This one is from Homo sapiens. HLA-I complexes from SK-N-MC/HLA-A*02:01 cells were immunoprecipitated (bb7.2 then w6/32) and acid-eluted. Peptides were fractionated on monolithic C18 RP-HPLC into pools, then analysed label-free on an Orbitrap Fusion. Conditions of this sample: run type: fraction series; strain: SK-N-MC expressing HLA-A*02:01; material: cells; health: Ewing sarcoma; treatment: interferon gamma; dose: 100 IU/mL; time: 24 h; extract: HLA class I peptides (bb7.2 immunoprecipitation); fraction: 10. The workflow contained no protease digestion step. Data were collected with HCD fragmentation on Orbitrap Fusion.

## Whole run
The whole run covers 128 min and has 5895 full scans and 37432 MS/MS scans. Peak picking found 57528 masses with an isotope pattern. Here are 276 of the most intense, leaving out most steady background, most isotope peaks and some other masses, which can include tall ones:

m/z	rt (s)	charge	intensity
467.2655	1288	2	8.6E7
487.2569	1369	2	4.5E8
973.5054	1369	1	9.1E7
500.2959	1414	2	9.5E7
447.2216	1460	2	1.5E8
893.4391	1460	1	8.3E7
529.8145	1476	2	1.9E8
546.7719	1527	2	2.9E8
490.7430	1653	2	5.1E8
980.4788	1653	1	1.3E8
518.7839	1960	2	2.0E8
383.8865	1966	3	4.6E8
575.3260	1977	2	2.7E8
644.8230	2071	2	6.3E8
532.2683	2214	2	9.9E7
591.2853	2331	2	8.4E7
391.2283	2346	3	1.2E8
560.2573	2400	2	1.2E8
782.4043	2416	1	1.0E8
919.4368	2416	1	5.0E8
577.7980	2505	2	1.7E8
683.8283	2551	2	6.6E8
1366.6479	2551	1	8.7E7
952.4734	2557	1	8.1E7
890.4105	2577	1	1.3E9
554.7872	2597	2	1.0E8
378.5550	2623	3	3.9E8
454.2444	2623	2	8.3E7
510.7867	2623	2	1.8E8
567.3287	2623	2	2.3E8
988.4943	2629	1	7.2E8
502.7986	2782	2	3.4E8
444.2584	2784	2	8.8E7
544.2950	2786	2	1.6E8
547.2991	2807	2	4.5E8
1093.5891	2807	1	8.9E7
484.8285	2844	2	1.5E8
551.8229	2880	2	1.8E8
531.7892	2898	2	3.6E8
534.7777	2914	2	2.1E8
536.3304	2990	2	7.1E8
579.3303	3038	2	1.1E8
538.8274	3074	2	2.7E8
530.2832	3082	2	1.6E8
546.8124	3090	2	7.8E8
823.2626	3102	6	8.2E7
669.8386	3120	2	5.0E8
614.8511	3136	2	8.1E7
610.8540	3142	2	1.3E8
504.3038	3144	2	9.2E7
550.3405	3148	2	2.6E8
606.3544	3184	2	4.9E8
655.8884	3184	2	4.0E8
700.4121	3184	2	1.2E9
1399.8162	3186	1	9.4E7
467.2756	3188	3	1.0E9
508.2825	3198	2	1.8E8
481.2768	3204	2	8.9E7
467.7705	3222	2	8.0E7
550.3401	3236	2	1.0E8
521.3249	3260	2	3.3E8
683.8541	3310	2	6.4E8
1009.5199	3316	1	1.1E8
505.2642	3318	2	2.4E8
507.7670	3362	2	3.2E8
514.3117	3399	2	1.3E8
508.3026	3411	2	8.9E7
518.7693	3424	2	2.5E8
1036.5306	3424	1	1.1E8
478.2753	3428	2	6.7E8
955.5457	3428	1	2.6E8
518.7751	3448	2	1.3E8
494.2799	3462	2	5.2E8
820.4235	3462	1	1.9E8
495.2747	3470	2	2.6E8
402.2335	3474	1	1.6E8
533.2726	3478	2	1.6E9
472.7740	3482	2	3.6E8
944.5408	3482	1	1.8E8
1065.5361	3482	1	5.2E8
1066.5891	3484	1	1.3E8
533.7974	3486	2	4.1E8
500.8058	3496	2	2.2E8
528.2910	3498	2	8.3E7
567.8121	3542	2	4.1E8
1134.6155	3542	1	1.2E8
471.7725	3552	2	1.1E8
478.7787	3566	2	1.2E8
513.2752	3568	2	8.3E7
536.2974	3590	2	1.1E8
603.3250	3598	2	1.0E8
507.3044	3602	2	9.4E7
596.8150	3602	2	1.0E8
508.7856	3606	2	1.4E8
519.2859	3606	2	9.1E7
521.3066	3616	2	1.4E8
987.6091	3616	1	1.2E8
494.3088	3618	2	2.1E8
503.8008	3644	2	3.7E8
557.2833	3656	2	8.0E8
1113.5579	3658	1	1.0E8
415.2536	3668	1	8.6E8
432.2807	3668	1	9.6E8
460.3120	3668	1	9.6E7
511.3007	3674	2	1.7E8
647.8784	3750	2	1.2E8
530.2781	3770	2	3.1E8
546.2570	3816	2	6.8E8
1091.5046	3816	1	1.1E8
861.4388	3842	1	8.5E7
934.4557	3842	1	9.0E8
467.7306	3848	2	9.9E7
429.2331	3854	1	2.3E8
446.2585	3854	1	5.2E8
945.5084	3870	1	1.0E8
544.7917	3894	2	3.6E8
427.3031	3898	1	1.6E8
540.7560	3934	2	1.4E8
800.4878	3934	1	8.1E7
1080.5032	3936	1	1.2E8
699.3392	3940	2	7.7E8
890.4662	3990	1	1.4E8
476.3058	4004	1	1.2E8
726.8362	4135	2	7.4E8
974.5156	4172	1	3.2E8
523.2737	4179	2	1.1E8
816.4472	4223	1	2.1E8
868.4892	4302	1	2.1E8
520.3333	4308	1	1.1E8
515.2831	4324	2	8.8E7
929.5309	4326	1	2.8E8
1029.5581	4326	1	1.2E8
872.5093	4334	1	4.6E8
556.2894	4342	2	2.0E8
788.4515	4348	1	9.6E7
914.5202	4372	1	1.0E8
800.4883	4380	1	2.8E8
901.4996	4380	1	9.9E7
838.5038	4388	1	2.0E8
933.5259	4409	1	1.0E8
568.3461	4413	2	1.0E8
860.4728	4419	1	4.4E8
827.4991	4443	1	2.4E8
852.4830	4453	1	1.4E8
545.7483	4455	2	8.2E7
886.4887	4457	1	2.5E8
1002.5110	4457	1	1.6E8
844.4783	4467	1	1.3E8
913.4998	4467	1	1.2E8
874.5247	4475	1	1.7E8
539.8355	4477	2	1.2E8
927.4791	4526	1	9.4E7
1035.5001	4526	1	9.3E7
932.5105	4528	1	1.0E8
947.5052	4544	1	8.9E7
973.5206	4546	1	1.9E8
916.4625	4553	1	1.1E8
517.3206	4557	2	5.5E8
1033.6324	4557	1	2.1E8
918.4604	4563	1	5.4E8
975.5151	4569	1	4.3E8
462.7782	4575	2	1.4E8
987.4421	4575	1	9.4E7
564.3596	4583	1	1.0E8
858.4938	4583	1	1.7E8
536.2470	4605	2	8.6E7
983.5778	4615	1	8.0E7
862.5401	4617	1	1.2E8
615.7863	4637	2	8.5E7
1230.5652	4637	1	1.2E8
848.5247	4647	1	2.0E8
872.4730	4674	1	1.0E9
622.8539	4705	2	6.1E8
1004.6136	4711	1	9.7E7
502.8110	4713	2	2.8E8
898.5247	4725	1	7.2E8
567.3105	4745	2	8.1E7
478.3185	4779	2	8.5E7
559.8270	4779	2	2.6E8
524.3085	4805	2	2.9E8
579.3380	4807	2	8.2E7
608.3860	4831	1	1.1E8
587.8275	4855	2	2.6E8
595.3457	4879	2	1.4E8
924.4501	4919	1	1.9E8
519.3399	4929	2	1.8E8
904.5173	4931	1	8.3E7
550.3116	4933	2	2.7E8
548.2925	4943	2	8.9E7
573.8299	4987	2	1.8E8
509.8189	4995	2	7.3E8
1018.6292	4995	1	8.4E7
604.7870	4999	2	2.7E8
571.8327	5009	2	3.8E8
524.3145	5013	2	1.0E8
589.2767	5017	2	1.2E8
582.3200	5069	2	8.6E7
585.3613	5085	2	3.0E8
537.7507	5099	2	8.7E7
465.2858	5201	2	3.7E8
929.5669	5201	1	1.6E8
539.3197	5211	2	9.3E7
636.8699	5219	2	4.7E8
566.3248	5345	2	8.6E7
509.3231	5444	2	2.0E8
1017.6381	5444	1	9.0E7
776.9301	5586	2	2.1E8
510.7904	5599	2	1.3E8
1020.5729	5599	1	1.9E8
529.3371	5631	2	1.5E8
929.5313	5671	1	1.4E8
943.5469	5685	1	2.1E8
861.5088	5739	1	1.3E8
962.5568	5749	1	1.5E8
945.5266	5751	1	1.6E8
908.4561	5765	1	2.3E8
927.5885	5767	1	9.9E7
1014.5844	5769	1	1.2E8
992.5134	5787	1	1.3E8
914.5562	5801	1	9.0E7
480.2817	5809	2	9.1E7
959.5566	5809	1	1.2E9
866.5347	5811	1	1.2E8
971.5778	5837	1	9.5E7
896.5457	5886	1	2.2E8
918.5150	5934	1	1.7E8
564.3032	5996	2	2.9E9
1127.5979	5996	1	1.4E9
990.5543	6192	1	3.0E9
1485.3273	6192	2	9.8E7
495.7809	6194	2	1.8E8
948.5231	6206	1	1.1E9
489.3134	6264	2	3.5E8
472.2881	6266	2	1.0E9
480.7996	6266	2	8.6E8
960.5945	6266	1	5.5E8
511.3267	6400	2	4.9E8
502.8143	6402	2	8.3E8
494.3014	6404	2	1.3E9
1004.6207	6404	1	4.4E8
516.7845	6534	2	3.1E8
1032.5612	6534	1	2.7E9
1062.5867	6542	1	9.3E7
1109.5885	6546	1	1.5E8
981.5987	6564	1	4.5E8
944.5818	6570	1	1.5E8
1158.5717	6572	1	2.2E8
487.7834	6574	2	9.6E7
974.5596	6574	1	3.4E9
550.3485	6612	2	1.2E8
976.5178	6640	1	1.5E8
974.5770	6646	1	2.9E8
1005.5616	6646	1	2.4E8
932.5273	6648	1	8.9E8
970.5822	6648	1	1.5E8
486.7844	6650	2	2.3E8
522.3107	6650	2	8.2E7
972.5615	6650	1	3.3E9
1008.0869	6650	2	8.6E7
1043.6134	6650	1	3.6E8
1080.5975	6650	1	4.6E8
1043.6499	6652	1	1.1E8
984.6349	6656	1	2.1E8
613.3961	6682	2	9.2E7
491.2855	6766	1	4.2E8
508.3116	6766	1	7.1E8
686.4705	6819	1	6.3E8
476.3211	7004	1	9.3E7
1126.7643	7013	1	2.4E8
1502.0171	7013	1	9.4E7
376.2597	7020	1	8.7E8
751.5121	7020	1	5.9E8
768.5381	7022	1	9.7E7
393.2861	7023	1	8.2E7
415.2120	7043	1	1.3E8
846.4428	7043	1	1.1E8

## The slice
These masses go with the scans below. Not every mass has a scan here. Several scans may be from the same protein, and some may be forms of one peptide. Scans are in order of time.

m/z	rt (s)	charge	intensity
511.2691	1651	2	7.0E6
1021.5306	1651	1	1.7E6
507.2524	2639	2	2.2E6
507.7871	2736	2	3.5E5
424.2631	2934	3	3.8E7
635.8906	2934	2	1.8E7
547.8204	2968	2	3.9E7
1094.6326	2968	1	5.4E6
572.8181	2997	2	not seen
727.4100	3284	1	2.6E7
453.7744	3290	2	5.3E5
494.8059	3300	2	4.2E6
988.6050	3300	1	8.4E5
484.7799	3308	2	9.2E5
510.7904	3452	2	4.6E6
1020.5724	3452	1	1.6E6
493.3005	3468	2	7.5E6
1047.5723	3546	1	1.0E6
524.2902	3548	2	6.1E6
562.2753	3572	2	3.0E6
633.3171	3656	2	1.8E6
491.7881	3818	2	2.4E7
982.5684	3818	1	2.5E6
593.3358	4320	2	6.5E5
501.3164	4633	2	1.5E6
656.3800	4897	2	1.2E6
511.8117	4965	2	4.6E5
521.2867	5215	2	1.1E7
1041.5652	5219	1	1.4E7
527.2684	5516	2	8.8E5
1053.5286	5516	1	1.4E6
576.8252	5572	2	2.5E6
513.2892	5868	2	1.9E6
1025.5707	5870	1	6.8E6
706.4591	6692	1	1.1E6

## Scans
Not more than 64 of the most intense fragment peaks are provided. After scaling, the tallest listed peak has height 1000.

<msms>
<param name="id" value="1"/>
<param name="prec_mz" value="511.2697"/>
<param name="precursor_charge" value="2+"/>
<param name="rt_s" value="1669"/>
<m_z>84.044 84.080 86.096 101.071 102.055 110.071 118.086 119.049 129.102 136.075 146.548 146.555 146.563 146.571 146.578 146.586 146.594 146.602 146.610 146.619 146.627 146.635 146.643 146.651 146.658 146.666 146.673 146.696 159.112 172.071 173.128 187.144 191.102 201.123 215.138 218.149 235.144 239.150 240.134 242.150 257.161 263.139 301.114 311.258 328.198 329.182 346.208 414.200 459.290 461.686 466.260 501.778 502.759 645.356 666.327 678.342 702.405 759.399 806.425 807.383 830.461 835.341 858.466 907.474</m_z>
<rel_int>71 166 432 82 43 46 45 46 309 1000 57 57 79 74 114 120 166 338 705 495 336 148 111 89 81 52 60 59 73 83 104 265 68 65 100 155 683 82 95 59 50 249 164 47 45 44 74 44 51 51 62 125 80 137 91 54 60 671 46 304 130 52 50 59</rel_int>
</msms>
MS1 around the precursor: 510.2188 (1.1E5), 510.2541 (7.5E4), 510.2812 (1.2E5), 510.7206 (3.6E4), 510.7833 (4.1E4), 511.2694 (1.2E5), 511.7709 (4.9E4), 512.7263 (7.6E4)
Candidate sequences:
1. YVNGEIQKA (near certain, 99%)
Source protein: Interferon-induced 35 kDa protein (IFI35, P80217)
Peak annotations:
y2	218.149
y3	346.208
y4	459.290
y6	645.356
y7	759.399
y8	858.466
b2	263.139
y2-NH3	201.123
y3-H2O	328.198
y3-NH3	329.182
a2	235.144
prec-NH3++	502.759
int NGE	301.114
int NGEI	414.200
E-H2O immonium	84.044
K-NH3 immonium	84.080
L/I immonium	86.096
Q immonium	101.071
E immonium	102.055
Y immonium	136.075

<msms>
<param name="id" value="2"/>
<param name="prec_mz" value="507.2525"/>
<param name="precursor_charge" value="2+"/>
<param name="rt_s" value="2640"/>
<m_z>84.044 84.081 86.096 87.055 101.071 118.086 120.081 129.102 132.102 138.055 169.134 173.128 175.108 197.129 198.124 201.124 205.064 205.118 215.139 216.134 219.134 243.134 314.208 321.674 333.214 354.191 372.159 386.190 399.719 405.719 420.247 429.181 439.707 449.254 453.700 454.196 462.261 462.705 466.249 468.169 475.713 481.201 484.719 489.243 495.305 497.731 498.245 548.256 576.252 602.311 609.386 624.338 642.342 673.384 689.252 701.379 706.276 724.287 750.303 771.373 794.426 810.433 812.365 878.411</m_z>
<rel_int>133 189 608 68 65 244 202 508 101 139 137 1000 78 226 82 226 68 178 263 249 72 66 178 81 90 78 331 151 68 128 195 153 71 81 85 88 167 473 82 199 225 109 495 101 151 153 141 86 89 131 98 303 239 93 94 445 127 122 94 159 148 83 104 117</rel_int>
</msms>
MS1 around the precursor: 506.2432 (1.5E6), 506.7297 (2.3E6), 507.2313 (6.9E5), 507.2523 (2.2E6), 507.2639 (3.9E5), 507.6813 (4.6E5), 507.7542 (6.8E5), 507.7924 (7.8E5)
Candidate sequences:
1. ELM[Oxidation]GFSKSV (near certain, 99%)
Source protein: Structural maintenance of chromosomes protein 4 (SMC4, Q9NTJ3)
Peak annotations:
y1	118.086
y2	205.118
y3	333.214
y4	420.247
y6	624.338
y7	771.373
y7++	386.190
b2	243.134
y7-CH4SO++	354.191
b3-H2O	372.159
b4-H2O	429.181
b5-H2O	576.252
b8-H2O	878.411
b8-H2O++	439.707
a2	215.139
prec-H2O++	498.245
E-H2O immonium	84.044
K-NH3 immonium	84.081
L/I immonium	86.096
F immonium	120.081

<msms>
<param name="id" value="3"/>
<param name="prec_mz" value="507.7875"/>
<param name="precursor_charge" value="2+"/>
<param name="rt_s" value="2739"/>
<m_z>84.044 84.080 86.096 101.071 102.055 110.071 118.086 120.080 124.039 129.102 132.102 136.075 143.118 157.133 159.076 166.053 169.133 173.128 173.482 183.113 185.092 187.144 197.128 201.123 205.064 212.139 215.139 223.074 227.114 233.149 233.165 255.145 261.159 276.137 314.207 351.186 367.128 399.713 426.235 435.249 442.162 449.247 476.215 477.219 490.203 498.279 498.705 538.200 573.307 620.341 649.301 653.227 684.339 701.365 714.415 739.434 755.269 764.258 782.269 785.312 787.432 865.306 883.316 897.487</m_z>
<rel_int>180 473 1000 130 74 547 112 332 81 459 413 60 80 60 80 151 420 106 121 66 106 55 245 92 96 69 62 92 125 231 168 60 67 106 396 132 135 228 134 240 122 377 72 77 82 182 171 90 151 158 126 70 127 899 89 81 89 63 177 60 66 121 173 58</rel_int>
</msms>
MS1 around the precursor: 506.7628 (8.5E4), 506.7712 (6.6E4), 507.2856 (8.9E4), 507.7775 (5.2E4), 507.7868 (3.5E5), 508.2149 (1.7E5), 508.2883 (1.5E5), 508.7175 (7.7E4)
Candidate sequences:
1. KM[Oxidation]PSLQPVV (near certain, 98%)
Source protein: Negative elongation factor B (NELFB, Q8WX92)
Peak annotations:
y1	118.086
y3	314.207
y7	739.434
b2	276.137
b5	573.307
b6	701.365
b6++	351.186
b7++	399.713
b8	897.487
b8++	449.247
b2-CH4SO	212.139
b6-NH3	684.339
int PSLQ	426.235
Q-NH3 immonium	84.044
K-NH3 immonium	84.080
L/I immonium	86.096
Q immonium	101.071

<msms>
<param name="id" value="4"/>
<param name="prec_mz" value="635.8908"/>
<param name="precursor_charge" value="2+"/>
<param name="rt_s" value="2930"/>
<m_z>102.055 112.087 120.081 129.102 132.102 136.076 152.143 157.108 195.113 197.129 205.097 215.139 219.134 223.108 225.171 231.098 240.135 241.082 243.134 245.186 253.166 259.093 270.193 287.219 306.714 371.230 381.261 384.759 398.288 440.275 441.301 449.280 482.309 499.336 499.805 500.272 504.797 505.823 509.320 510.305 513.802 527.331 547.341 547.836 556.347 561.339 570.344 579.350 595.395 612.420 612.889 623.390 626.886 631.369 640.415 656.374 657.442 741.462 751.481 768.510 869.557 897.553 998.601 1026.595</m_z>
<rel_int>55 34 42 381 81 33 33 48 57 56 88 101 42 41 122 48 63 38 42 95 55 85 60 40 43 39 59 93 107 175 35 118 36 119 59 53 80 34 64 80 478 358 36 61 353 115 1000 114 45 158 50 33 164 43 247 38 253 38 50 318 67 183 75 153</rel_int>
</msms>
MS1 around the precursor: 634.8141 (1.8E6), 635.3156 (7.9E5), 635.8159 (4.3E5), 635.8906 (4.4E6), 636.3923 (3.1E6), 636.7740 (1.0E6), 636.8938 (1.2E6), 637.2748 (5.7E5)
Candidate sequences:
1. RLKEIKEELL (near certain, 99%)
Source protein: Probable ATP-dependent RNA helicase DDX56 (DDX56, Q9NY93)
Peak annotations:
y1	132.102
y2	245.186
y5	631.369
b2	270.193
b3	398.288
b4	527.331
b5	640.415
b6	768.510
b6++	384.759
b7	897.553
b7++	449.280
b8	1026.595
b8++	513.802
b9++	570.344
b2-NH3	253.166
b3-NH3	381.261
b4-H2O	509.320
b4-NH3	510.305
b5-NH3	623.390
b6-NH3	751.481
b7-H2O++	440.275
b8-H2O++	504.797
b9-H2O++	561.339
a4	499.336
a5	612.420
a7	869.557
a8	998.601
prec-H2O++	626.886
int EI-CO	215.139
int EE-CO	231.098
int EE-H2O	241.082
int EI	243.134
int EE	259.093
int LKE	371.230
int EIKE	500.272
E immonium	102.055
R-NH3 immonium	112.087

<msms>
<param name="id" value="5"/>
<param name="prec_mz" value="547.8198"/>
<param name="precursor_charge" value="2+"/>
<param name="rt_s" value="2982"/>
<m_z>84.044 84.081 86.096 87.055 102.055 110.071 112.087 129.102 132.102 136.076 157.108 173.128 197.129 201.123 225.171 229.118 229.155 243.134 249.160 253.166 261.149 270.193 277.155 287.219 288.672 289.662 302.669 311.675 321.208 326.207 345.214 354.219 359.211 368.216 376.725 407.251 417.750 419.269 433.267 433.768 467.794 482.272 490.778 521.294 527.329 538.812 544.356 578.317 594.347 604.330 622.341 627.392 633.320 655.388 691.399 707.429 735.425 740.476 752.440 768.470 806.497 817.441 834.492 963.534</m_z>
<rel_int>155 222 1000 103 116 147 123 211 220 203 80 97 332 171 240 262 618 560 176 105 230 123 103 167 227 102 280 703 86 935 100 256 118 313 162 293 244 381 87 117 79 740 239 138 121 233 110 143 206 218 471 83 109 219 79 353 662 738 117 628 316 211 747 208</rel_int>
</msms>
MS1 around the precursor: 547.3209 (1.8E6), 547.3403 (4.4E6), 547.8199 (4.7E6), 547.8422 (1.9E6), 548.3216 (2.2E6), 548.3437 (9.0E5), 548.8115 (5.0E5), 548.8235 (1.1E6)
Candidate sequences:
1. RLHNTIVEI (near certain, 99%)
Source protein: Structural maintenance of chromosomes protein 4 (SMC4, Q9NTJ3)
Peak annotations:
y1	132.102
b2	270.193
b3	407.251
b4	521.294
b5	622.341
b5++	311.675
b6	735.425
b6++	368.216
b7	834.492
b7++	417.750
b8	963.534
b8++	482.272
y2-H2O	243.134
b2-NH3	253.166
b5-H2O	604.330
b5-H2O++	302.669
b6-H2O++	359.211
a5	594.347
a6	707.429
a7	806.497
prec-H2O++	538.812
int VE-CO	201.123
int VE	229.118
E-H2O immonium	84.044
L/I immonium	86.096
N immonium	87.055
E immonium	102.055
H immonium	110.071
R-NH3 immonium	112.087

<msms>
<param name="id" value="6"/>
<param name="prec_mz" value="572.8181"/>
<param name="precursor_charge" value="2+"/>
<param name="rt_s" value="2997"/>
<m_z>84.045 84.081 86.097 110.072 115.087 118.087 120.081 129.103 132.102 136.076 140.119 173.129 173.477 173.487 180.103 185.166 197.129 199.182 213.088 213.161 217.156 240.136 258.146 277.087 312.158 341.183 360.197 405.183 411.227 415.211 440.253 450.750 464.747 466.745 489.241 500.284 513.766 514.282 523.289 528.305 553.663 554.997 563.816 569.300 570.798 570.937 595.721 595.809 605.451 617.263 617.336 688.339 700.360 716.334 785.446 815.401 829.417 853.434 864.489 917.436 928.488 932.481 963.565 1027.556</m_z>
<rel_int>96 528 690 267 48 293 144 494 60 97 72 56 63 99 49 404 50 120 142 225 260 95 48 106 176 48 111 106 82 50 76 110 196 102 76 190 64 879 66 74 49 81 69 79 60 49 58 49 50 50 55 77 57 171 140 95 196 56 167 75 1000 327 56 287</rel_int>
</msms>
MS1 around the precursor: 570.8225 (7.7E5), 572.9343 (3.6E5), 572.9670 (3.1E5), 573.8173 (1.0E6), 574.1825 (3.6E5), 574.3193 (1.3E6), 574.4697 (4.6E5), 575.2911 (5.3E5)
Candidate sequences:
1. VLM[Oxidation]EKPDVVV (near certain, 99%)
Source protein: Probable ATP-dependent RNA helicase DDX56 (DDX56, Q9NY93)
Peak annotations:
y1	118.087
y2	217.156
y5	528.305
y7	785.446
y8	932.481
y8++	466.745
y9++	523.289
b2	213.161
b3	360.197
b4	489.241
b5	617.336
b7	829.417
b7++	415.211
b8	928.488
b8++	464.747
b9	1027.556
b9++	514.282
b8-CH4SO	864.489
a2	185.166
prec-H2O++	563.816
int PD	213.088
int EK-H2O	240.136
int EK	258.146
int M[Oxidation]E	277.087
int PDV	312.158
int KPD	341.183
int M[Oxidation]EK	405.183
int PDVV	411.227
int KPDV	440.253
E-H2O immonium	84.045
K-NH3 immonium	84.081
L/I immonium	86.097

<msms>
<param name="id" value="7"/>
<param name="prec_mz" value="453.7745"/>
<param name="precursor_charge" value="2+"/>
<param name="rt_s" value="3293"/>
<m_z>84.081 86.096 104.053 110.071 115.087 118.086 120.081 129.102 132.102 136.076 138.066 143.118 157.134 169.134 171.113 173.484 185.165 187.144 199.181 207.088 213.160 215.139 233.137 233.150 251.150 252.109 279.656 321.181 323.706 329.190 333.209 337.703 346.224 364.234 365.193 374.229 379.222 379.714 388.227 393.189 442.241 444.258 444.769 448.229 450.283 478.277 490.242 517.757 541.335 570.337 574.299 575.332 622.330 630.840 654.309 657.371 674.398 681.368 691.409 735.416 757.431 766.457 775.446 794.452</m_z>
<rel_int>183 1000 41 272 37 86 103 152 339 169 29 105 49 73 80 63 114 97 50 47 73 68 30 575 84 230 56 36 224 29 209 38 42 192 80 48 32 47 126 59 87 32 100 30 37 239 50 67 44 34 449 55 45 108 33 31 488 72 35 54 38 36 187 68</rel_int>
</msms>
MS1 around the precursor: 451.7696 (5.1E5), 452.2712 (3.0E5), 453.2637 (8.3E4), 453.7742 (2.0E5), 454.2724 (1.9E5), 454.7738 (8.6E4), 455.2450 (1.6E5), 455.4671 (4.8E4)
Candidate sequences:
1. ILHNPVTL (very likely, 90%)
Source protein: Probable ATP-dependent RNA helicase DDX56 (DDX56, Q9NY93)
Peak annotations:
y1	132.102
y2	233.150
b3	364.234
b4	478.277
b5	575.332
b6	674.398
b6++	337.703
b7	775.446
b7++	388.227
y2-H2O	215.139
b3-H2O	346.224
b5-NH3++	279.656
b6-NH3	657.371
b6-NH3++	329.190
b7-H2O	757.431
b7-H2O++	379.222
b7-NH3++	379.714
a2	199.181
a4	450.283
prec-H2O++	444.769
int LH	251.150
int HN	252.109
int LHN	365.193
int HNPV	448.229
L/I immonium	86.096
H immonium	110.071

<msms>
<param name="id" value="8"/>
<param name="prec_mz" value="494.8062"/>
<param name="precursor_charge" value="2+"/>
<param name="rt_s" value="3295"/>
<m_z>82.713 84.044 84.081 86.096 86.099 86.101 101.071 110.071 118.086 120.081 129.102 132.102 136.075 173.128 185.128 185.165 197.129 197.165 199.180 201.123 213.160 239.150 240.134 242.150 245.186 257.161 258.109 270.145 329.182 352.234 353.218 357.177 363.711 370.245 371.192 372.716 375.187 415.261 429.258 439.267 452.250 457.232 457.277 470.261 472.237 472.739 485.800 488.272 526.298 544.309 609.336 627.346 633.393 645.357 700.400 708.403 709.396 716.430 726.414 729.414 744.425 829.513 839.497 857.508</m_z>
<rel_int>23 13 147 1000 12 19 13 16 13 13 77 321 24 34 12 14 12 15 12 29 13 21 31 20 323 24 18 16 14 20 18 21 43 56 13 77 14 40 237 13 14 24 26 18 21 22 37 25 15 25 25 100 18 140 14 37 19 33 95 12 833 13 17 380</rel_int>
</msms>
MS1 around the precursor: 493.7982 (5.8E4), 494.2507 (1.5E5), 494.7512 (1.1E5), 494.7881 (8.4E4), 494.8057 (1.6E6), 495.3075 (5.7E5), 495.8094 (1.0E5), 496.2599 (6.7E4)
Candidate sequences:
1. KQLSSTVLL (near certain, 99%)
Source protein: E3 SUMO-protein ligase PIAS1 (PIAS1, O75925)
Peak annotations:
y1	132.102
y2	245.186
b2	257.161
b3	370.245
b4	457.277
b5	544.309
b6	645.357
b7	744.425
b7++	372.716
b8	857.508
b8++	429.258
b2-H2O	239.150
b2-NH3	240.134
b3-H2O	352.234
b3-NH3	353.218
b4-H2O	439.267
b5-H2O	526.298
b6-H2O	627.346
b7-H2O	726.414
b7-H2O++	363.711
b8-H2O	839.497
a7	716.430
a8	829.513
prec-H2O++	485.800
int LS-CO	173.128
int VL-CO	185.165
int LS	201.123
int VL	213.160
int QL	242.150
int QLS	329.182
int SSTV	375.187
Q-NH3 immonium	84.044
K-NH3 immonium	84.081
L/I immonium	86.096
Q immonium	101.071

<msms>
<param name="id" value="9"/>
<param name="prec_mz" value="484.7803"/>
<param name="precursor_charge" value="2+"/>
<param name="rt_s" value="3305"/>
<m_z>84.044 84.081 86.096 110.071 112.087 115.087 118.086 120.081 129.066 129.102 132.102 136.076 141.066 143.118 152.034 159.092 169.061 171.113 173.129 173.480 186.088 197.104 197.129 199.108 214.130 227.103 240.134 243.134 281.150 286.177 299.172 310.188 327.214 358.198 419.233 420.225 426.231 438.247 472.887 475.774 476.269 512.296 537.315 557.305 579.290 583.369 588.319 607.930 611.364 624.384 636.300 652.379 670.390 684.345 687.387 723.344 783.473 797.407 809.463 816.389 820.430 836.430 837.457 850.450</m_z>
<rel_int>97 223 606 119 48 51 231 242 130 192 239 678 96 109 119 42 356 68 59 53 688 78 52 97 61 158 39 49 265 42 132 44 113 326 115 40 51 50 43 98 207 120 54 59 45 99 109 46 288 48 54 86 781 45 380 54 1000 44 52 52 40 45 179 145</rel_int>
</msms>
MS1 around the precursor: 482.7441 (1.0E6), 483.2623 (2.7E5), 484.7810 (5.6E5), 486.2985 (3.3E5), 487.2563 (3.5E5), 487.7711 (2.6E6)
Candidate sequences:
1. GQLGRVPEL (near certain, 99%)
Source protein: Regulator of chromosome condensation (RCC1, P18754)
Peak annotations:
y1	132.102
y3	358.198
y6	670.390
y7	783.473
b2	186.088
b3	299.172
b5	512.296
b6	611.364
b8	837.457
b8++	419.233
y2-H2O	243.134
y6-H2O	652.379
b2-NH3	169.061
b8-NH3	820.430
a6	583.369
a8	809.463
prec-H2O++	475.774
prec-NH3++	476.269
int LG-CO	143.118
int LG	171.113
int VP	197.129
int PE-CO	199.108
int GR	214.130
int PE	227.103
int LGR	327.214
E-H2O immonium	84.044
L/I immonium	86.096
R-NH3 immonium	112.087

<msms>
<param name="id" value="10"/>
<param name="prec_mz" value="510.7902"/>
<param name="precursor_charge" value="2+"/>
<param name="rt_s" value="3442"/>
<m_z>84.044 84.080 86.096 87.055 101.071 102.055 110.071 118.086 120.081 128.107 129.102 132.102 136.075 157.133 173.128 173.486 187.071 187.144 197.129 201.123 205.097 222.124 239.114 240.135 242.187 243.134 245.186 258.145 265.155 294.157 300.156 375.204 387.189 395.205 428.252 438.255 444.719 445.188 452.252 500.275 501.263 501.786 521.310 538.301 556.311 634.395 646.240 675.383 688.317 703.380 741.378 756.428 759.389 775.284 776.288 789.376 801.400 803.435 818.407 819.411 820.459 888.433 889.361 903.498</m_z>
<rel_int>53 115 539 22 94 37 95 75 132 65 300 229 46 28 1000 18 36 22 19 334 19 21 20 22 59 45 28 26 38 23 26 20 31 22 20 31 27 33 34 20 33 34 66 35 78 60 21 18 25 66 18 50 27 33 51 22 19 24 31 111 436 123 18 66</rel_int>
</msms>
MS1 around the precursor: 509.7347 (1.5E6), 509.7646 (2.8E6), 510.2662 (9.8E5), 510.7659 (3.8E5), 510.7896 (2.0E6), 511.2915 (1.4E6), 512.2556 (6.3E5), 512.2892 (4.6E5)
Candidate sequences:
1. TVGEIKQFV (near certain, 99%)
Source protein: Vacuolar protein sorting-associated protein 33A (VPS33A, Q96AX1)
Peak annotations:
y1	118.086
y2	265.155
y4	521.310
y5	634.395
y7	820.459
b2	201.123
b3	258.145
b4	387.189
b5	500.275
b7	756.428
b8	903.498
b8++	452.252
y3-H2O	375.204
y7-NH3	803.435
b3-H2O	240.135
a2	173.128
prec-H2O++	501.786
int GE	187.071
int IK	242.187
int EI	243.134
int GEI	300.156
int GEIK	428.252
E-H2O immonium	84.044
K-NH3 immonium	84.080
L/I immonium	86.096
Q immonium	101.071
E immonium	102.055
F immonium	120.081

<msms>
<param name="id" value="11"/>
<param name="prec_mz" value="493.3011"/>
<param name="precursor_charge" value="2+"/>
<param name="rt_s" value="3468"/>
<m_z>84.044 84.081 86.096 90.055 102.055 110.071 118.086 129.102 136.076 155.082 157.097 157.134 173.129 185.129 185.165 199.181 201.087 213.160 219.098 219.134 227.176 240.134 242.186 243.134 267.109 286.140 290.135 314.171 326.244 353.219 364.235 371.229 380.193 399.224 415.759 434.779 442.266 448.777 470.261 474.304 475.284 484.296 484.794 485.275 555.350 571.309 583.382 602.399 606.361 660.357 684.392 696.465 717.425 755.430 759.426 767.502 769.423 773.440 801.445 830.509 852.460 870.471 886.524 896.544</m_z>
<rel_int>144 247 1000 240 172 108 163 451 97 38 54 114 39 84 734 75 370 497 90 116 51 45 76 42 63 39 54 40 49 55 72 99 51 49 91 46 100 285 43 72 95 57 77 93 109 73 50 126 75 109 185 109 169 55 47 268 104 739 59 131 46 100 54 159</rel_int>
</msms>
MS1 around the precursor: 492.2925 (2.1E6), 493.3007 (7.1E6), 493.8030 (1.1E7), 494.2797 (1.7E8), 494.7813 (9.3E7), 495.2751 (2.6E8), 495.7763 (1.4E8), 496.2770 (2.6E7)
Candidate sequences:
1. VILKELAEA (near certain, 99%)
Source protein: E3 SUMO-protein ligase ZBED1 (ZBED1, O96006)
Peak annotations:
y1	90.055
y2	219.098
y3	290.135
y6	660.357
y7	773.440
y8	886.524
b2	213.160
b3	326.244
b5	583.382
b6	696.465
b7	767.502
b8	896.544
b8++	448.777
y2-H2O	201.087
y7-H2O	755.430
a2	185.165
prec-H2O++	484.296
int LA-CO	157.134
int LA	185.129
int IL-CO	199.181
int IL	227.176
int LK	242.186
int EL	243.134
int ELA	314.171
int LKE-H2O	353.219
int LKE	371.229
int KELA	442.266
E-H2O immonium	84.044
K-NH3 immonium	84.081
L/I immonium	86.096
E immonium	102.055
Probably mixed in: GVLDKLRSV [z=2] - y1 118.086, b2 157.097, y4 474.304, y5 602.399, y6 717.425, y7 830.509

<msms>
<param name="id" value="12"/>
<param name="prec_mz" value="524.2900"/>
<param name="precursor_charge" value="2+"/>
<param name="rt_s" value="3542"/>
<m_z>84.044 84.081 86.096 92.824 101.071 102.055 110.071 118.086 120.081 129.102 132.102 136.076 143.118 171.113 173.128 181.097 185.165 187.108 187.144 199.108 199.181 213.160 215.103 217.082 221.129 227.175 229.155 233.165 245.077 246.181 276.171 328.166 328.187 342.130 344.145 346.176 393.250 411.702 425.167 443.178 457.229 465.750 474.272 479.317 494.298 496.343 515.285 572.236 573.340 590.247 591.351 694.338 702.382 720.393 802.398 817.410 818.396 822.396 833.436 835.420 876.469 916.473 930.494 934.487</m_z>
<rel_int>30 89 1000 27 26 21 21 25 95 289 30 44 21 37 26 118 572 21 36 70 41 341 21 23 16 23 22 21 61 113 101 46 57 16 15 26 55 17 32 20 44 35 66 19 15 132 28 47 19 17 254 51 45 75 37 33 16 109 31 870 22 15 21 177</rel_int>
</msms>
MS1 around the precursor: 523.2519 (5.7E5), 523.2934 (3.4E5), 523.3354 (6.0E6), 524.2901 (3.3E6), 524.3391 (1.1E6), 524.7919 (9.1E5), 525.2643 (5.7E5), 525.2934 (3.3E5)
Candidate sequences:
1. IVDEPTFKV (near certain, 99%)
Source protein: E3 SUMO-protein ligase ZBED1 (ZBED1, O96006)
Peak annotations:
y1	118.086
y2	246.181
y3	393.250
y4	494.298
y5	591.351
y6	720.393
y7	835.420
y8	934.487
b2	213.160
b3	328.187
b4	457.229
b7	802.398
b8	930.494
b8++	465.750
y2-NH3	229.155
y5-H2O	573.340
y6-H2O	702.382
y7-H2O	817.410
y7-NH3	818.396
y8-H2O	916.473
a2	185.165
prec-H2O++	515.285
int PT-CO	171.113
int PT-H2O	181.097
int VD-CO	187.108
int PT	199.108
int VD	215.103
int DE-CO	217.082
int DE	245.077
int FK	276.171
int PTF-H2O	328.166
int DEP	342.130
int VDE	344.145
int PTF	346.176
int DEPT	443.178
int PTFK	474.272
E-H2O immonium	84.044
K-NH3 immonium	84.081
L/I immonium	86.096
E immonium	102.055
F immonium	120.081

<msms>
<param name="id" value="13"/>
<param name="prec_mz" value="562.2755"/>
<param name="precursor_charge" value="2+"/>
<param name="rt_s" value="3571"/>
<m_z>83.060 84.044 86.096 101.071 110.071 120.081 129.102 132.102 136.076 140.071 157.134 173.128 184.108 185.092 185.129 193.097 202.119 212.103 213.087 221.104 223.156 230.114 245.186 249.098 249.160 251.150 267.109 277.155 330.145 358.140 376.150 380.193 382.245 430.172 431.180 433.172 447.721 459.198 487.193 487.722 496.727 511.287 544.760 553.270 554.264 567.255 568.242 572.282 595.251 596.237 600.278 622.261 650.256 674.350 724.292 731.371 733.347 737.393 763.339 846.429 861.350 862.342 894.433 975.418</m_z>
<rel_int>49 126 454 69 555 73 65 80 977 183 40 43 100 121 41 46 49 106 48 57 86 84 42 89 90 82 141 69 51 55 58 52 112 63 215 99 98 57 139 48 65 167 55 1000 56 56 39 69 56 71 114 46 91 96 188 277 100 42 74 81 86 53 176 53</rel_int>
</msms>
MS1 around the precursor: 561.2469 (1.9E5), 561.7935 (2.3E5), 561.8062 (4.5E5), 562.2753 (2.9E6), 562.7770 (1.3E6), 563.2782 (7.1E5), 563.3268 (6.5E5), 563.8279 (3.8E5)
Candidate sequences:
1. QTYGYEHIL (near certain, 99%)
Source protein: Vacuolar protein sorting-associated protein 33A (VPS33A, Q96AX1)
Peak annotations:
y1	132.102
y2	245.186
y3	382.245
y4	511.287
y5	674.350
y6	731.371
y7	894.433
y7++	447.721
b2	230.114
b8++	496.727
b2-H2O	212.103
b2-NH3	213.087
b3-NH3	376.150
b4-NH3	433.172
b5-H2O	595.251
b5-NH3	596.237
b6-H2O	724.292
b7-H2O	861.350
b7-NH3	862.342
b7-H2O++	431.180
b8-NH3	975.418
b8-H2O++	487.722
a1	101.071
a2	202.119
prec-H2O++	553.270
int HI-CO	223.156
int EH-H2O	249.098
int HI	251.150
int EH	267.109
int EHI	380.193
int YEH	430.172
int GYEH	487.193
E-H2O immonium	84.044
L/I immonium	86.096
H immonium	110.071
Y immonium	136.076

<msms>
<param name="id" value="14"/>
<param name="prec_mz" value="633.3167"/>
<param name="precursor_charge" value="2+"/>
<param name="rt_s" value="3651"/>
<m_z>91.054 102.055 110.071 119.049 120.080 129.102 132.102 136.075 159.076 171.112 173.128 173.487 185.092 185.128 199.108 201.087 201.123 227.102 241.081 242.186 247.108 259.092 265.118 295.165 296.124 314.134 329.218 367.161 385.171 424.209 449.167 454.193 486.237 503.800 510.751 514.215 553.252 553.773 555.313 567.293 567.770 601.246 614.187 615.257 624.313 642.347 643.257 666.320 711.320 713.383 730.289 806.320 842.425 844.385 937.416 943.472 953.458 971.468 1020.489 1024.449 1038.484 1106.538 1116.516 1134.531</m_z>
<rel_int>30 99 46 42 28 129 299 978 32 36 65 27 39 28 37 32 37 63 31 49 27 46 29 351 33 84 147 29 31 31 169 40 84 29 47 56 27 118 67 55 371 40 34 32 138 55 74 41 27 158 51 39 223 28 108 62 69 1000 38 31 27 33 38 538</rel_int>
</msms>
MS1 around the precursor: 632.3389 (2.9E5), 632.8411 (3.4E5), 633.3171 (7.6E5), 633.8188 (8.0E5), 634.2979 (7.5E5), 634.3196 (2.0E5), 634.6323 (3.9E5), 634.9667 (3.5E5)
Candidate sequences:
1. KLSPESAEEYI (near certain, 99%)
Source protein: Pre-mRNA-splicing factor SYF1 (XAB2, Q9HCS7)
Peak annotations:
y1	132.102
y2	295.165
y3	424.209
y4	553.252
y6	711.320
y8	937.416
y9	1024.449
b2	242.186
b3	329.218
b5	555.313
b6	642.347
b7	713.383
b8	842.425
b9	971.468
b9++	486.237
b10	1134.531
b10++	567.770
b9-H2O	953.458
b10-H2O	1116.516
a9	943.472
a10	1106.538
prec-H2O++	624.313
int SA	159.076
int LS-CO	173.128
int SP	185.092
int PE-CO	199.108
int AE	201.087
int LS	201.123
int PE	227.102
int EE-H2O	241.081
int EE	259.092
int SPE-H2O	296.124
int SPE	314.134
int PESA	385.171
int PESAE	514.215
int PESAEE	643.257
E immonium	102.055
Y immonium	136.075

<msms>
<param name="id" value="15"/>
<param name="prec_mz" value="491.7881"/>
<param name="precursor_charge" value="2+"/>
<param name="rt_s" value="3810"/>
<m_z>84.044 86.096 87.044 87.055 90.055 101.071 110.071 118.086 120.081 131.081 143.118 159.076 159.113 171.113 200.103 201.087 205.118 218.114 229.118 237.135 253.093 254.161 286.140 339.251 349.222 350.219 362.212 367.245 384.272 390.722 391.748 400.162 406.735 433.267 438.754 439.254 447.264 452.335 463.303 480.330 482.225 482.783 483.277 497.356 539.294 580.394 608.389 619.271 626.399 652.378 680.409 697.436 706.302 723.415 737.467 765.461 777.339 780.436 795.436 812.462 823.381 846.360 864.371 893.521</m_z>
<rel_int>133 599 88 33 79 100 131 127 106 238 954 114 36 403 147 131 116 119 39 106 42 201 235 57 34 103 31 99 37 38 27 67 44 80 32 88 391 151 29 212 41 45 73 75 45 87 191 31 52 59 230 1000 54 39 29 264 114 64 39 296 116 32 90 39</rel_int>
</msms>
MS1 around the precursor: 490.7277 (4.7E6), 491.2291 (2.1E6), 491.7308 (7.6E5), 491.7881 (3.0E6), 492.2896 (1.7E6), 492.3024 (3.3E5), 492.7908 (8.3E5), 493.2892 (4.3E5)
Candidate sequences:
1. GLDPRLLQA (near certain, 99%)
Source protein: Probable ATP-dependent RNA helicase DDX56 (DDX56, Q9NY93)
Peak annotations:
y1	90.055
y2	218.114
y6	697.436
y6++	349.222
y7	812.462
y7++	406.735
b2	171.113
b3	286.140
b5	539.294
b6	652.378
b7	765.461
b8	893.521
b8++	447.264
y2-H2O	200.103
y2-NH3	201.087
y6-NH3	680.409
y7-NH3	795.436
b8-NH3++	438.754
a2	143.118
a7	737.467
prec-H2O++	482.783
prec-NH3++	483.277
int LD	229.118
int PR	254.161
int PRL	367.245
int PRLL	480.330
int PRLLQ	608.389
Q-NH3 immonium	84.044
L/I immonium	86.096
Q immonium	101.071

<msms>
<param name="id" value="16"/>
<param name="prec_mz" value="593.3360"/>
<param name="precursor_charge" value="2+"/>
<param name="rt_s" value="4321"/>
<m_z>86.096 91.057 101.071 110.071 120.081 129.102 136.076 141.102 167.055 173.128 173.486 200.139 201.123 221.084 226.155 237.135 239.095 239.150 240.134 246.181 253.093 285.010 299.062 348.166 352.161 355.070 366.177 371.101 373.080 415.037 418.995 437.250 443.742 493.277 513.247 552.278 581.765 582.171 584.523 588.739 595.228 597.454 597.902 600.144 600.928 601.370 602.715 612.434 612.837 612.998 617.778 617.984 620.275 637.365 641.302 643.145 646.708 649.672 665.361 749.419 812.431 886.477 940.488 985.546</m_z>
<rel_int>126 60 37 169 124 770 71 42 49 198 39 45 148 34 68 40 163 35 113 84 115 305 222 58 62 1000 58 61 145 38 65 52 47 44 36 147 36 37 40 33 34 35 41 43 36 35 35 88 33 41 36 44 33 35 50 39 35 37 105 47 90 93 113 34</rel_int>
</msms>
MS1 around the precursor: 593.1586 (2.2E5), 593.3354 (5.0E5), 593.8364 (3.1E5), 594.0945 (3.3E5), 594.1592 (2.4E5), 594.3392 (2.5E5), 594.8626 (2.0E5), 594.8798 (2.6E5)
Candidate sequences:
1. SLVHDLFQKV (near certain, 99%)
Source protein: Structural maintenance of chromosomes protein 4 (SMC4, Q9NTJ3)
Peak annotations:
y2	246.181
y6	749.419
y7	886.477
y7++	443.742
y8	985.546
y8++	493.277
b2	201.123
b4	437.250
b5	552.278
b6	665.361
b7	812.431
b8	940.488
a2	173.128
a6	637.365
int VHD	352.161
int HDL	366.177
int HDLF	513.247
L/I immonium	86.096
Q immonium	101.071
H immonium	110.071
F immonium	120.081

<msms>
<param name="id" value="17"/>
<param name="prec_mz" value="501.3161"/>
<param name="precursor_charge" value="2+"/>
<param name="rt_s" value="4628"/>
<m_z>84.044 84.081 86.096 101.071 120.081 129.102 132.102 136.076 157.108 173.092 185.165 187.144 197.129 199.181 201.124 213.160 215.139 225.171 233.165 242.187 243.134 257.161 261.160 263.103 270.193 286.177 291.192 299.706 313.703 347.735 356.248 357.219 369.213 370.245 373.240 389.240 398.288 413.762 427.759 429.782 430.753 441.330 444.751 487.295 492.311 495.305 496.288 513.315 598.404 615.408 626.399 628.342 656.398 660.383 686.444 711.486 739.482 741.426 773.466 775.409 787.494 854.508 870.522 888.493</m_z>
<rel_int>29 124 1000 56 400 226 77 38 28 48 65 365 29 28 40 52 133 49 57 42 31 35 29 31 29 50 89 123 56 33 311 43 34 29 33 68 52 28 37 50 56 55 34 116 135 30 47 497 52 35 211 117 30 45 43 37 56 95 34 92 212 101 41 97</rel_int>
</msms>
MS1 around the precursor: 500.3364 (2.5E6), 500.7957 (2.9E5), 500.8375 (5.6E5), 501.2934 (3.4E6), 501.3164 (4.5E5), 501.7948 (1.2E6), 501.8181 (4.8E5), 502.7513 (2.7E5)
Candidate sequences:
1. TLTAIIKEI (near certain, 99%)
Source protein: Protein Lines homolog 1 (LINS1, Q8NG48)
Peak annotations:
y1	132.102
y3	389.240
y5	615.408
y6	686.444
y7	787.494
b2	215.139
b8	870.522
y2-H2O	243.134
b2-H2O	197.129
b4-H2O	369.213
a2	187.144
prec-H2O++	492.311
int LTA	286.177
E-H2O immonium	84.044
K-NH3 immonium	84.081
L/I immonium	86.096

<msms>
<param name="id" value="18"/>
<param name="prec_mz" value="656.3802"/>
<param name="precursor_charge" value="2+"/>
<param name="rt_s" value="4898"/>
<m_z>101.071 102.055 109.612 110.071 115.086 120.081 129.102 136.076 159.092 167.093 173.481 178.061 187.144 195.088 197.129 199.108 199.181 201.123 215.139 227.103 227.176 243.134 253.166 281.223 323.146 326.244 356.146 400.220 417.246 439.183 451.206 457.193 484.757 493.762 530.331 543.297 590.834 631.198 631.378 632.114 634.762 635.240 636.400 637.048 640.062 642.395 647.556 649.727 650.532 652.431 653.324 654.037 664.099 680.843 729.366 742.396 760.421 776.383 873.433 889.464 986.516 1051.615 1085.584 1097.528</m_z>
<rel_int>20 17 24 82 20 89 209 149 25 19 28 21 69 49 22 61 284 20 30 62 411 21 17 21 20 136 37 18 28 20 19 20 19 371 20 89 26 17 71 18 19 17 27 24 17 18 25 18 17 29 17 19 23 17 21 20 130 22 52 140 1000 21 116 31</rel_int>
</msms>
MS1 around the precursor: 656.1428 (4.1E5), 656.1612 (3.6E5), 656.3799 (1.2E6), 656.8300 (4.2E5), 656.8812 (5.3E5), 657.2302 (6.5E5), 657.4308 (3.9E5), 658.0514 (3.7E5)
Candidate sequences:
1. LLVPEETLREL (near certain, 99%)
Source protein: ETS-related transcription factor Elf-4 (ELF4, Q99607)
Peak annotations:
y3	417.246
y4	530.331
y5	631.378
y6	760.421
y7	889.464
y8	986.516
y8++	493.762
y9	1085.584
y9++	543.297
b2	227.176
b3	326.244
b9	1051.615
b10++	590.834
y2-H2O	243.134
y3-NH3	400.220
y8-H2O++	484.757
a2	199.181
int TL-CO	187.144
int VP	197.129
int PE-CO	199.108
int TL	215.139
int PE	227.103
int PEE	356.146
int PEET	457.193
E immonium	102.055

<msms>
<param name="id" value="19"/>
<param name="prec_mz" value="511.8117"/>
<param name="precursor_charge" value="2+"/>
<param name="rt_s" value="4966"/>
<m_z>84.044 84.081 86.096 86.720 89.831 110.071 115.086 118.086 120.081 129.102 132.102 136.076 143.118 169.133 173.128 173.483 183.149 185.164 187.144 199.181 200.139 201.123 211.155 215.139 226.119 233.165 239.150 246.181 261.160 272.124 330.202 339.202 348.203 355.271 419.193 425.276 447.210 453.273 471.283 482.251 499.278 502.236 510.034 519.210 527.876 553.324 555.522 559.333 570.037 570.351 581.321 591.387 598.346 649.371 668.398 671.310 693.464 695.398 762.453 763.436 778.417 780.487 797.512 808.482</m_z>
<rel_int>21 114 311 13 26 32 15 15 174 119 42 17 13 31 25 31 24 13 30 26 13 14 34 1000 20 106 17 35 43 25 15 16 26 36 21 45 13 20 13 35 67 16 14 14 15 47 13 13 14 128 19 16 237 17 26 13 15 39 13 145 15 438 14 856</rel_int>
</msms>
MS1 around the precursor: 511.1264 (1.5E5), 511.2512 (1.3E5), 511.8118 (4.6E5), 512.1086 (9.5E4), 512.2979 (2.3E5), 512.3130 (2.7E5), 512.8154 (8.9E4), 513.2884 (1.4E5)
Candidate sequences:
1. RVWGVPIPV (very likely, 90%)
Source protein: Isoleucine--tRNA ligase, mitochondrial (IARS2, Q9NSE4)
Peak annotations:
y1	118.086
y2	215.139
y4	425.276
b4	499.278
b5	598.346
b6	695.398
b6++	348.203
b7	808.482
b8++	453.273
b2-NH3	239.150
b4-NH3	482.251
b5-NH3	581.321
a4	471.283
a5	570.351
a7	780.487
L/I immonium	86.096

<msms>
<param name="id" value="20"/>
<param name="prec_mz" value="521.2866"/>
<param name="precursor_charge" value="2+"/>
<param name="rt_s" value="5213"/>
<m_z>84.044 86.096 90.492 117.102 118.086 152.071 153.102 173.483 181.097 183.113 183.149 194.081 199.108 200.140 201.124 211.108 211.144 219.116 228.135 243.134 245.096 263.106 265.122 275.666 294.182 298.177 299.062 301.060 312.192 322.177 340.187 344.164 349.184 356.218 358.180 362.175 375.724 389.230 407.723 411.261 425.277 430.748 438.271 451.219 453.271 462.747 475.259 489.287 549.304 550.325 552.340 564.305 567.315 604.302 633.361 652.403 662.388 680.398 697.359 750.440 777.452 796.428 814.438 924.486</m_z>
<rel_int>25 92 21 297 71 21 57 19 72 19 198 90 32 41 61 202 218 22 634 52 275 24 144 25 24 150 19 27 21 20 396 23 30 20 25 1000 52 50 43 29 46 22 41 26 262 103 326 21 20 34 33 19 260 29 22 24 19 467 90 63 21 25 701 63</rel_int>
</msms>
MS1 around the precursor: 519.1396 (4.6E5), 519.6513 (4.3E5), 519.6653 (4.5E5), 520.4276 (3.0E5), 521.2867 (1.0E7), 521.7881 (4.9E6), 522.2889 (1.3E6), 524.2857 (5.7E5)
Candidate sequences:
1. VQPLELPM[Oxidation]V (near certain, 99%)
Source protein: Interferon-induced 35 kDa protein (IFI35, P80217)
Peak annotations:
y1	118.086
y2	265.122
y3	362.175
y4	475.259
y5	604.302
y7	814.438
b2	228.135
b4	438.271
b5	567.315
b6	680.398
b7	777.452
b8	924.486
y2-CH4SO	201.124
y3-CH4SO	298.177
y3-H2O	344.164
y4-CH4SO	411.261
y7-CH4SO	750.440
y7-H2O	796.428
b2-NH3	211.108
b5-H2O	549.304
b6-H2O	662.388
a2	200.140
a6	652.403
prec-CH4SO++	489.287
int PL-CO	183.149
int PL	211.144
int LE	243.134
int PM[Oxidation]	245.096
int PLE-H2O	322.177
int PLE	340.187
int LEL	356.218
int LPM[Oxidation]	358.180
int PLEL	453.271
int PLELP	550.325
int PLELPM[Oxidation]	697.359
E-H2O immonium	84.044
L/I immonium	86.096

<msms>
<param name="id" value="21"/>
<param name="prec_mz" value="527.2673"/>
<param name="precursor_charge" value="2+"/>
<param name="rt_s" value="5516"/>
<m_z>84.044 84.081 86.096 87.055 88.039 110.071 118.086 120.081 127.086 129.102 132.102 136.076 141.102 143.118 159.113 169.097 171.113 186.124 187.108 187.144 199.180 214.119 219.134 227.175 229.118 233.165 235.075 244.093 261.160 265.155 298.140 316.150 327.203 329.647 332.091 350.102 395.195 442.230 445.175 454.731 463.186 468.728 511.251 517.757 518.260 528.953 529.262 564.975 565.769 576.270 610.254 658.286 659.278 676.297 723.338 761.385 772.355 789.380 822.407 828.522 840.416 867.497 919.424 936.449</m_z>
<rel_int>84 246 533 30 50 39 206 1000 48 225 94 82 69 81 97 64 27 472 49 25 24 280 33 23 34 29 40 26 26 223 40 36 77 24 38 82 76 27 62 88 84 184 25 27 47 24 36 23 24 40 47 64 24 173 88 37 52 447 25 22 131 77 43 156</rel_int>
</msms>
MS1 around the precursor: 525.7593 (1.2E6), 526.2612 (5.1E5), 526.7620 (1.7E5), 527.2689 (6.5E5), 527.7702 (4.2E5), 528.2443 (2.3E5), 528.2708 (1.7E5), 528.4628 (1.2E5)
Candidate sequences:
1. NVIDSM[Oxidation]LFV (near certain, 99%)
Source protein: Structural maintenance of chromosomes protein 4 (SMC4, Q9NTJ3)
Peak annotations:
y1	118.086
y2	265.155
y7	840.416
b2	214.119
b3	327.203
b4	442.230
b5	529.262
b6	676.297
b7	789.380
b8	936.449
y7-H2O	822.407
b5-H2O	511.251
b6-H2O	658.286
b7-NH3	772.355
b8-NH3	919.424
a1	87.055
a2	186.124
a7	761.385
prec-H2O++	518.260
int ID	229.118
int LF-CO	233.165
int SM[Oxidation]	235.075
int LF	261.160
int IDS-H2O	298.140
int IDS	316.150
int DSM[Oxidation]-H2O	332.091
int DSM[Oxidation]	350.102
int IDSM[Oxidation]	463.186
L/I immonium	86.096
D immonium	88.039
F immonium	120.081

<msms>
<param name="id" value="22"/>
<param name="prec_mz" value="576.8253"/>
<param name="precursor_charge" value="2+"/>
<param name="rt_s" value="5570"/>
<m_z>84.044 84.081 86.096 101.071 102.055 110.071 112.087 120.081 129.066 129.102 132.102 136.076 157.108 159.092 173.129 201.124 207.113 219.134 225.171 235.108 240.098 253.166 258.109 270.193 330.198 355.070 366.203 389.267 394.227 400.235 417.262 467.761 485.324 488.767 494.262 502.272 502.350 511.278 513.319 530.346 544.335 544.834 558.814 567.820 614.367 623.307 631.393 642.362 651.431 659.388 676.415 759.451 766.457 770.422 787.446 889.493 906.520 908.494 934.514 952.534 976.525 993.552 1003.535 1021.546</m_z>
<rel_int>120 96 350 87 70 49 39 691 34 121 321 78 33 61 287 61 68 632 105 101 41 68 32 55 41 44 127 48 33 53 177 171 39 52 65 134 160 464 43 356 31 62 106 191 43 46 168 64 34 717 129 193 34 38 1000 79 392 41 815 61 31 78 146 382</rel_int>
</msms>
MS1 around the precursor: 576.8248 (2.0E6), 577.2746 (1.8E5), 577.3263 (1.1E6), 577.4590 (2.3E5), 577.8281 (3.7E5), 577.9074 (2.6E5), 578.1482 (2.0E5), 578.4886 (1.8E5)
Candidate sequences:
1. RLFLEQFSI (near certain, 99%)
Source protein: Probable ATP-dependent RNA helicase DDX56 (DDX56, Q9NY93)
Peak annotations:
y1	132.102
y2	219.134
y3	366.203
y4	494.262
y5	623.307
b2	270.193
b3	417.262
b4	530.346
b5	659.388
b5++	330.198
b6	787.446
b6++	394.227
b7	934.514
b7++	467.761
b8	1021.546
b8++	511.278
y2-H2O	201.124
b2-NH3	253.166
b3-NH3	400.235
b4-NH3	513.319
b5-NH3	642.362
b6-NH3	770.422
b8-H2O	1003.535
b8-H2O++	502.272
a3	389.267
a4	502.350
a5	631.393
a6	759.451
a7	906.520
a8	993.552
prec-H2O++	567.820
int FS-CO	207.113
int FS	235.108
int EQ-H2O	240.098
int EQ	258.109
E-H2O immonium	84.044
L/I immonium	86.096
Q immonium	101.071
E immonium	102.055
R-NH3 immonium	112.087
F immonium	120.081

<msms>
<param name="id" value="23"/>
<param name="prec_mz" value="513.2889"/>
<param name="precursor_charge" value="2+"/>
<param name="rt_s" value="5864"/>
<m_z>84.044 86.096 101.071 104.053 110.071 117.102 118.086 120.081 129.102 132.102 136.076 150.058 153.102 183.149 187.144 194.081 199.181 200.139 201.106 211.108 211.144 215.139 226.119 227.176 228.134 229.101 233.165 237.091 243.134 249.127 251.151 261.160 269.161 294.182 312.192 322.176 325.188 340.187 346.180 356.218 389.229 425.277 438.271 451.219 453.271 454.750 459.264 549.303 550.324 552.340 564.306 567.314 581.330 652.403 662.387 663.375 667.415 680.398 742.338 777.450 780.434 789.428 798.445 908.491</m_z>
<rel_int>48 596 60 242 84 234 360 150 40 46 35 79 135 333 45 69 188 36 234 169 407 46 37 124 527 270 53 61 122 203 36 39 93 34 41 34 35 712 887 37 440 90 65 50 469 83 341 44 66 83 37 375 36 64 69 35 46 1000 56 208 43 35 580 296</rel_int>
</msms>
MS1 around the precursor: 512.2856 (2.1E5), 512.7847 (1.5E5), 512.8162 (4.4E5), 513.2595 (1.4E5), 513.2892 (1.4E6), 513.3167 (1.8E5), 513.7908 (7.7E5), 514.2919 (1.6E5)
Relative to scan 20, this peptide measures about 16.00 Da lighter. Shared peaks include that scan's b2, b4, b5, b6, b7 and y1. Moved by the same mass: that scan's b8 to 908.491, y2 to 249.127, y3 to 346.180, y4 to 459.264, y7 to 798.445.
Candidate sequences:
1. VQPLELPMV (near certain, 99%)
Source protein: Interferon-induced 35 kDa protein (IFI35, P80217)
Peak annotations:
y1	118.086
y2	249.127
y3	346.180
y4	459.264
y7	798.445
b2	228.134
b3	325.188
b4	438.271
b5	567.314
b6	680.398
b7	777.450
b8	908.491
y7-H2O	780.434
b2-NH3	211.108
b5-H2O	549.303
b6-H2O	662.387
b6-NH3	663.375
a2	200.139
a6	652.403
int PL-CO	183.149
int PM-CO	201.106
int PL	211.144
int LE-CO	215.139
int QP	226.119
int PM	229.101
int LE	243.134
int PLE-H2O	322.176
int PLE	340.187
int LEL	356.218
int PLEL	453.271
int PLELP	550.324
E-H2O immonium	84.044
L/I immonium	86.096
Q immonium	101.071
M immonium	104.053

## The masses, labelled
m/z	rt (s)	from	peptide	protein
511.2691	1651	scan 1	YVNGEIQKA	IFI35
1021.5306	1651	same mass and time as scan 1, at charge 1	YVNGEIQKA	IFI35
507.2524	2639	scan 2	ELM[Oxidation]GFSKSV	SMC4
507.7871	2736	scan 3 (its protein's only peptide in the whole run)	KM[Oxidation]PSLQPVV	NELFB (rests on one peptide)
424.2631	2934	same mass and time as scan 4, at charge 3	RLKEIKEELL	DDX56
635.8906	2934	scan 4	RLKEIKEELL	DDX56
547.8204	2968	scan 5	RLHNTIVEI	SMC4
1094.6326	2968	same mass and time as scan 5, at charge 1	RLHNTIVEI	SMC4
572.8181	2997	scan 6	VLM[Oxidation]EKPDVVV	DDX56
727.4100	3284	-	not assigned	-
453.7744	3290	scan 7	ILHNPVTL	DDX56
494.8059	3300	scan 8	KQLSSTVLL	PIAS1
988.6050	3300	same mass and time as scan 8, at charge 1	KQLSSTVLL	PIAS1
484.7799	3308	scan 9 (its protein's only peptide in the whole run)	GQLGRVPEL	RCC1 (rests on one peptide)
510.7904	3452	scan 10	TVGEIKQFV	VPS33A
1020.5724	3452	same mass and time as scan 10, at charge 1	TVGEIKQFV	VPS33A
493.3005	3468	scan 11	VILKELAEA	ZBED1
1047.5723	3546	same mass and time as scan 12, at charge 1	IVDEPTFKV	ZBED1
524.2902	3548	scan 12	IVDEPTFKV	ZBED1
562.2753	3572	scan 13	QTYGYEHIL	VPS33A
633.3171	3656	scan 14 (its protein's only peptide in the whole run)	KLSPESAEEYI	XAB2 (rests on one peptide)
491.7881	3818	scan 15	GLDPRLLQA	DDX56
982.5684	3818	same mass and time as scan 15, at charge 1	GLDPRLLQA	DDX56
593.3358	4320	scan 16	SLVHDLFQKV	SMC4
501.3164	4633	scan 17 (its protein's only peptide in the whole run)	TLTAIIKEI	LINS1 (rests on one peptide)
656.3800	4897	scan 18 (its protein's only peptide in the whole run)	LLVPEETLREL	ELF4 (rests on one peptide)
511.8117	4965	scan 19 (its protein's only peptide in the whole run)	RVWGVPIPV	IARS2 (rests on one peptide)
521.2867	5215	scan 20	VQPLELPM[Oxidation]V	IFI35
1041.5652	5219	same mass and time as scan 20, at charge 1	VQPLELPM[Oxidation]V	IFI35
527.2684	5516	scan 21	NVIDSM[Oxidation]LFV	SMC4
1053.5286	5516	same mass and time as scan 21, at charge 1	NVIDSM[Oxidation]LFV	SMC4
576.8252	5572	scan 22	RLFLEQFSI	DDX56
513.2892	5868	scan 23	VQPLELPMV	IFI35
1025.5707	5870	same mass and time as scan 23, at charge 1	VQPLELPMV	IFI35
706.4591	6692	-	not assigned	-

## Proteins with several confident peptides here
- Scans 1, 20 and 23: 2 peptides of Interferon-induced 35 kDa protein (IFI35, P80217). These scans cover residues 113-121 and 214-222 of its 286 residues.
- Scans 2, 5, 16 and 21: 4 peptides of Structural maintenance of chromosomes protein 4 (SMC4, Q9NTJ3). These scans cover residues 121-129, 484-492, 574-583 and 886-894 of its 1288 residues.
- Scans 4, 6, 7, 15 and 22: 5 peptides of Probable ATP-dependent RNA helicase DDX56 (DDX56, Q9NY93). These scans cover residues 13-21, 130-139, 211-218, 275-283 and 446-455 of its 547 residues.
- Scans 10 and 13: 2 peptides of Vacuolar protein sorting-associated protein 33A (VPS33A, Q96AX1). These scans cover residues 330-338 and 434-442 of its 596 residues.
- Scans 11 and 12: 2 peptides of E3 SUMO-protein ligase ZBED1 (ZBED1, O96006). These scans cover residues 143-151 and 183-191 of its 694 residues.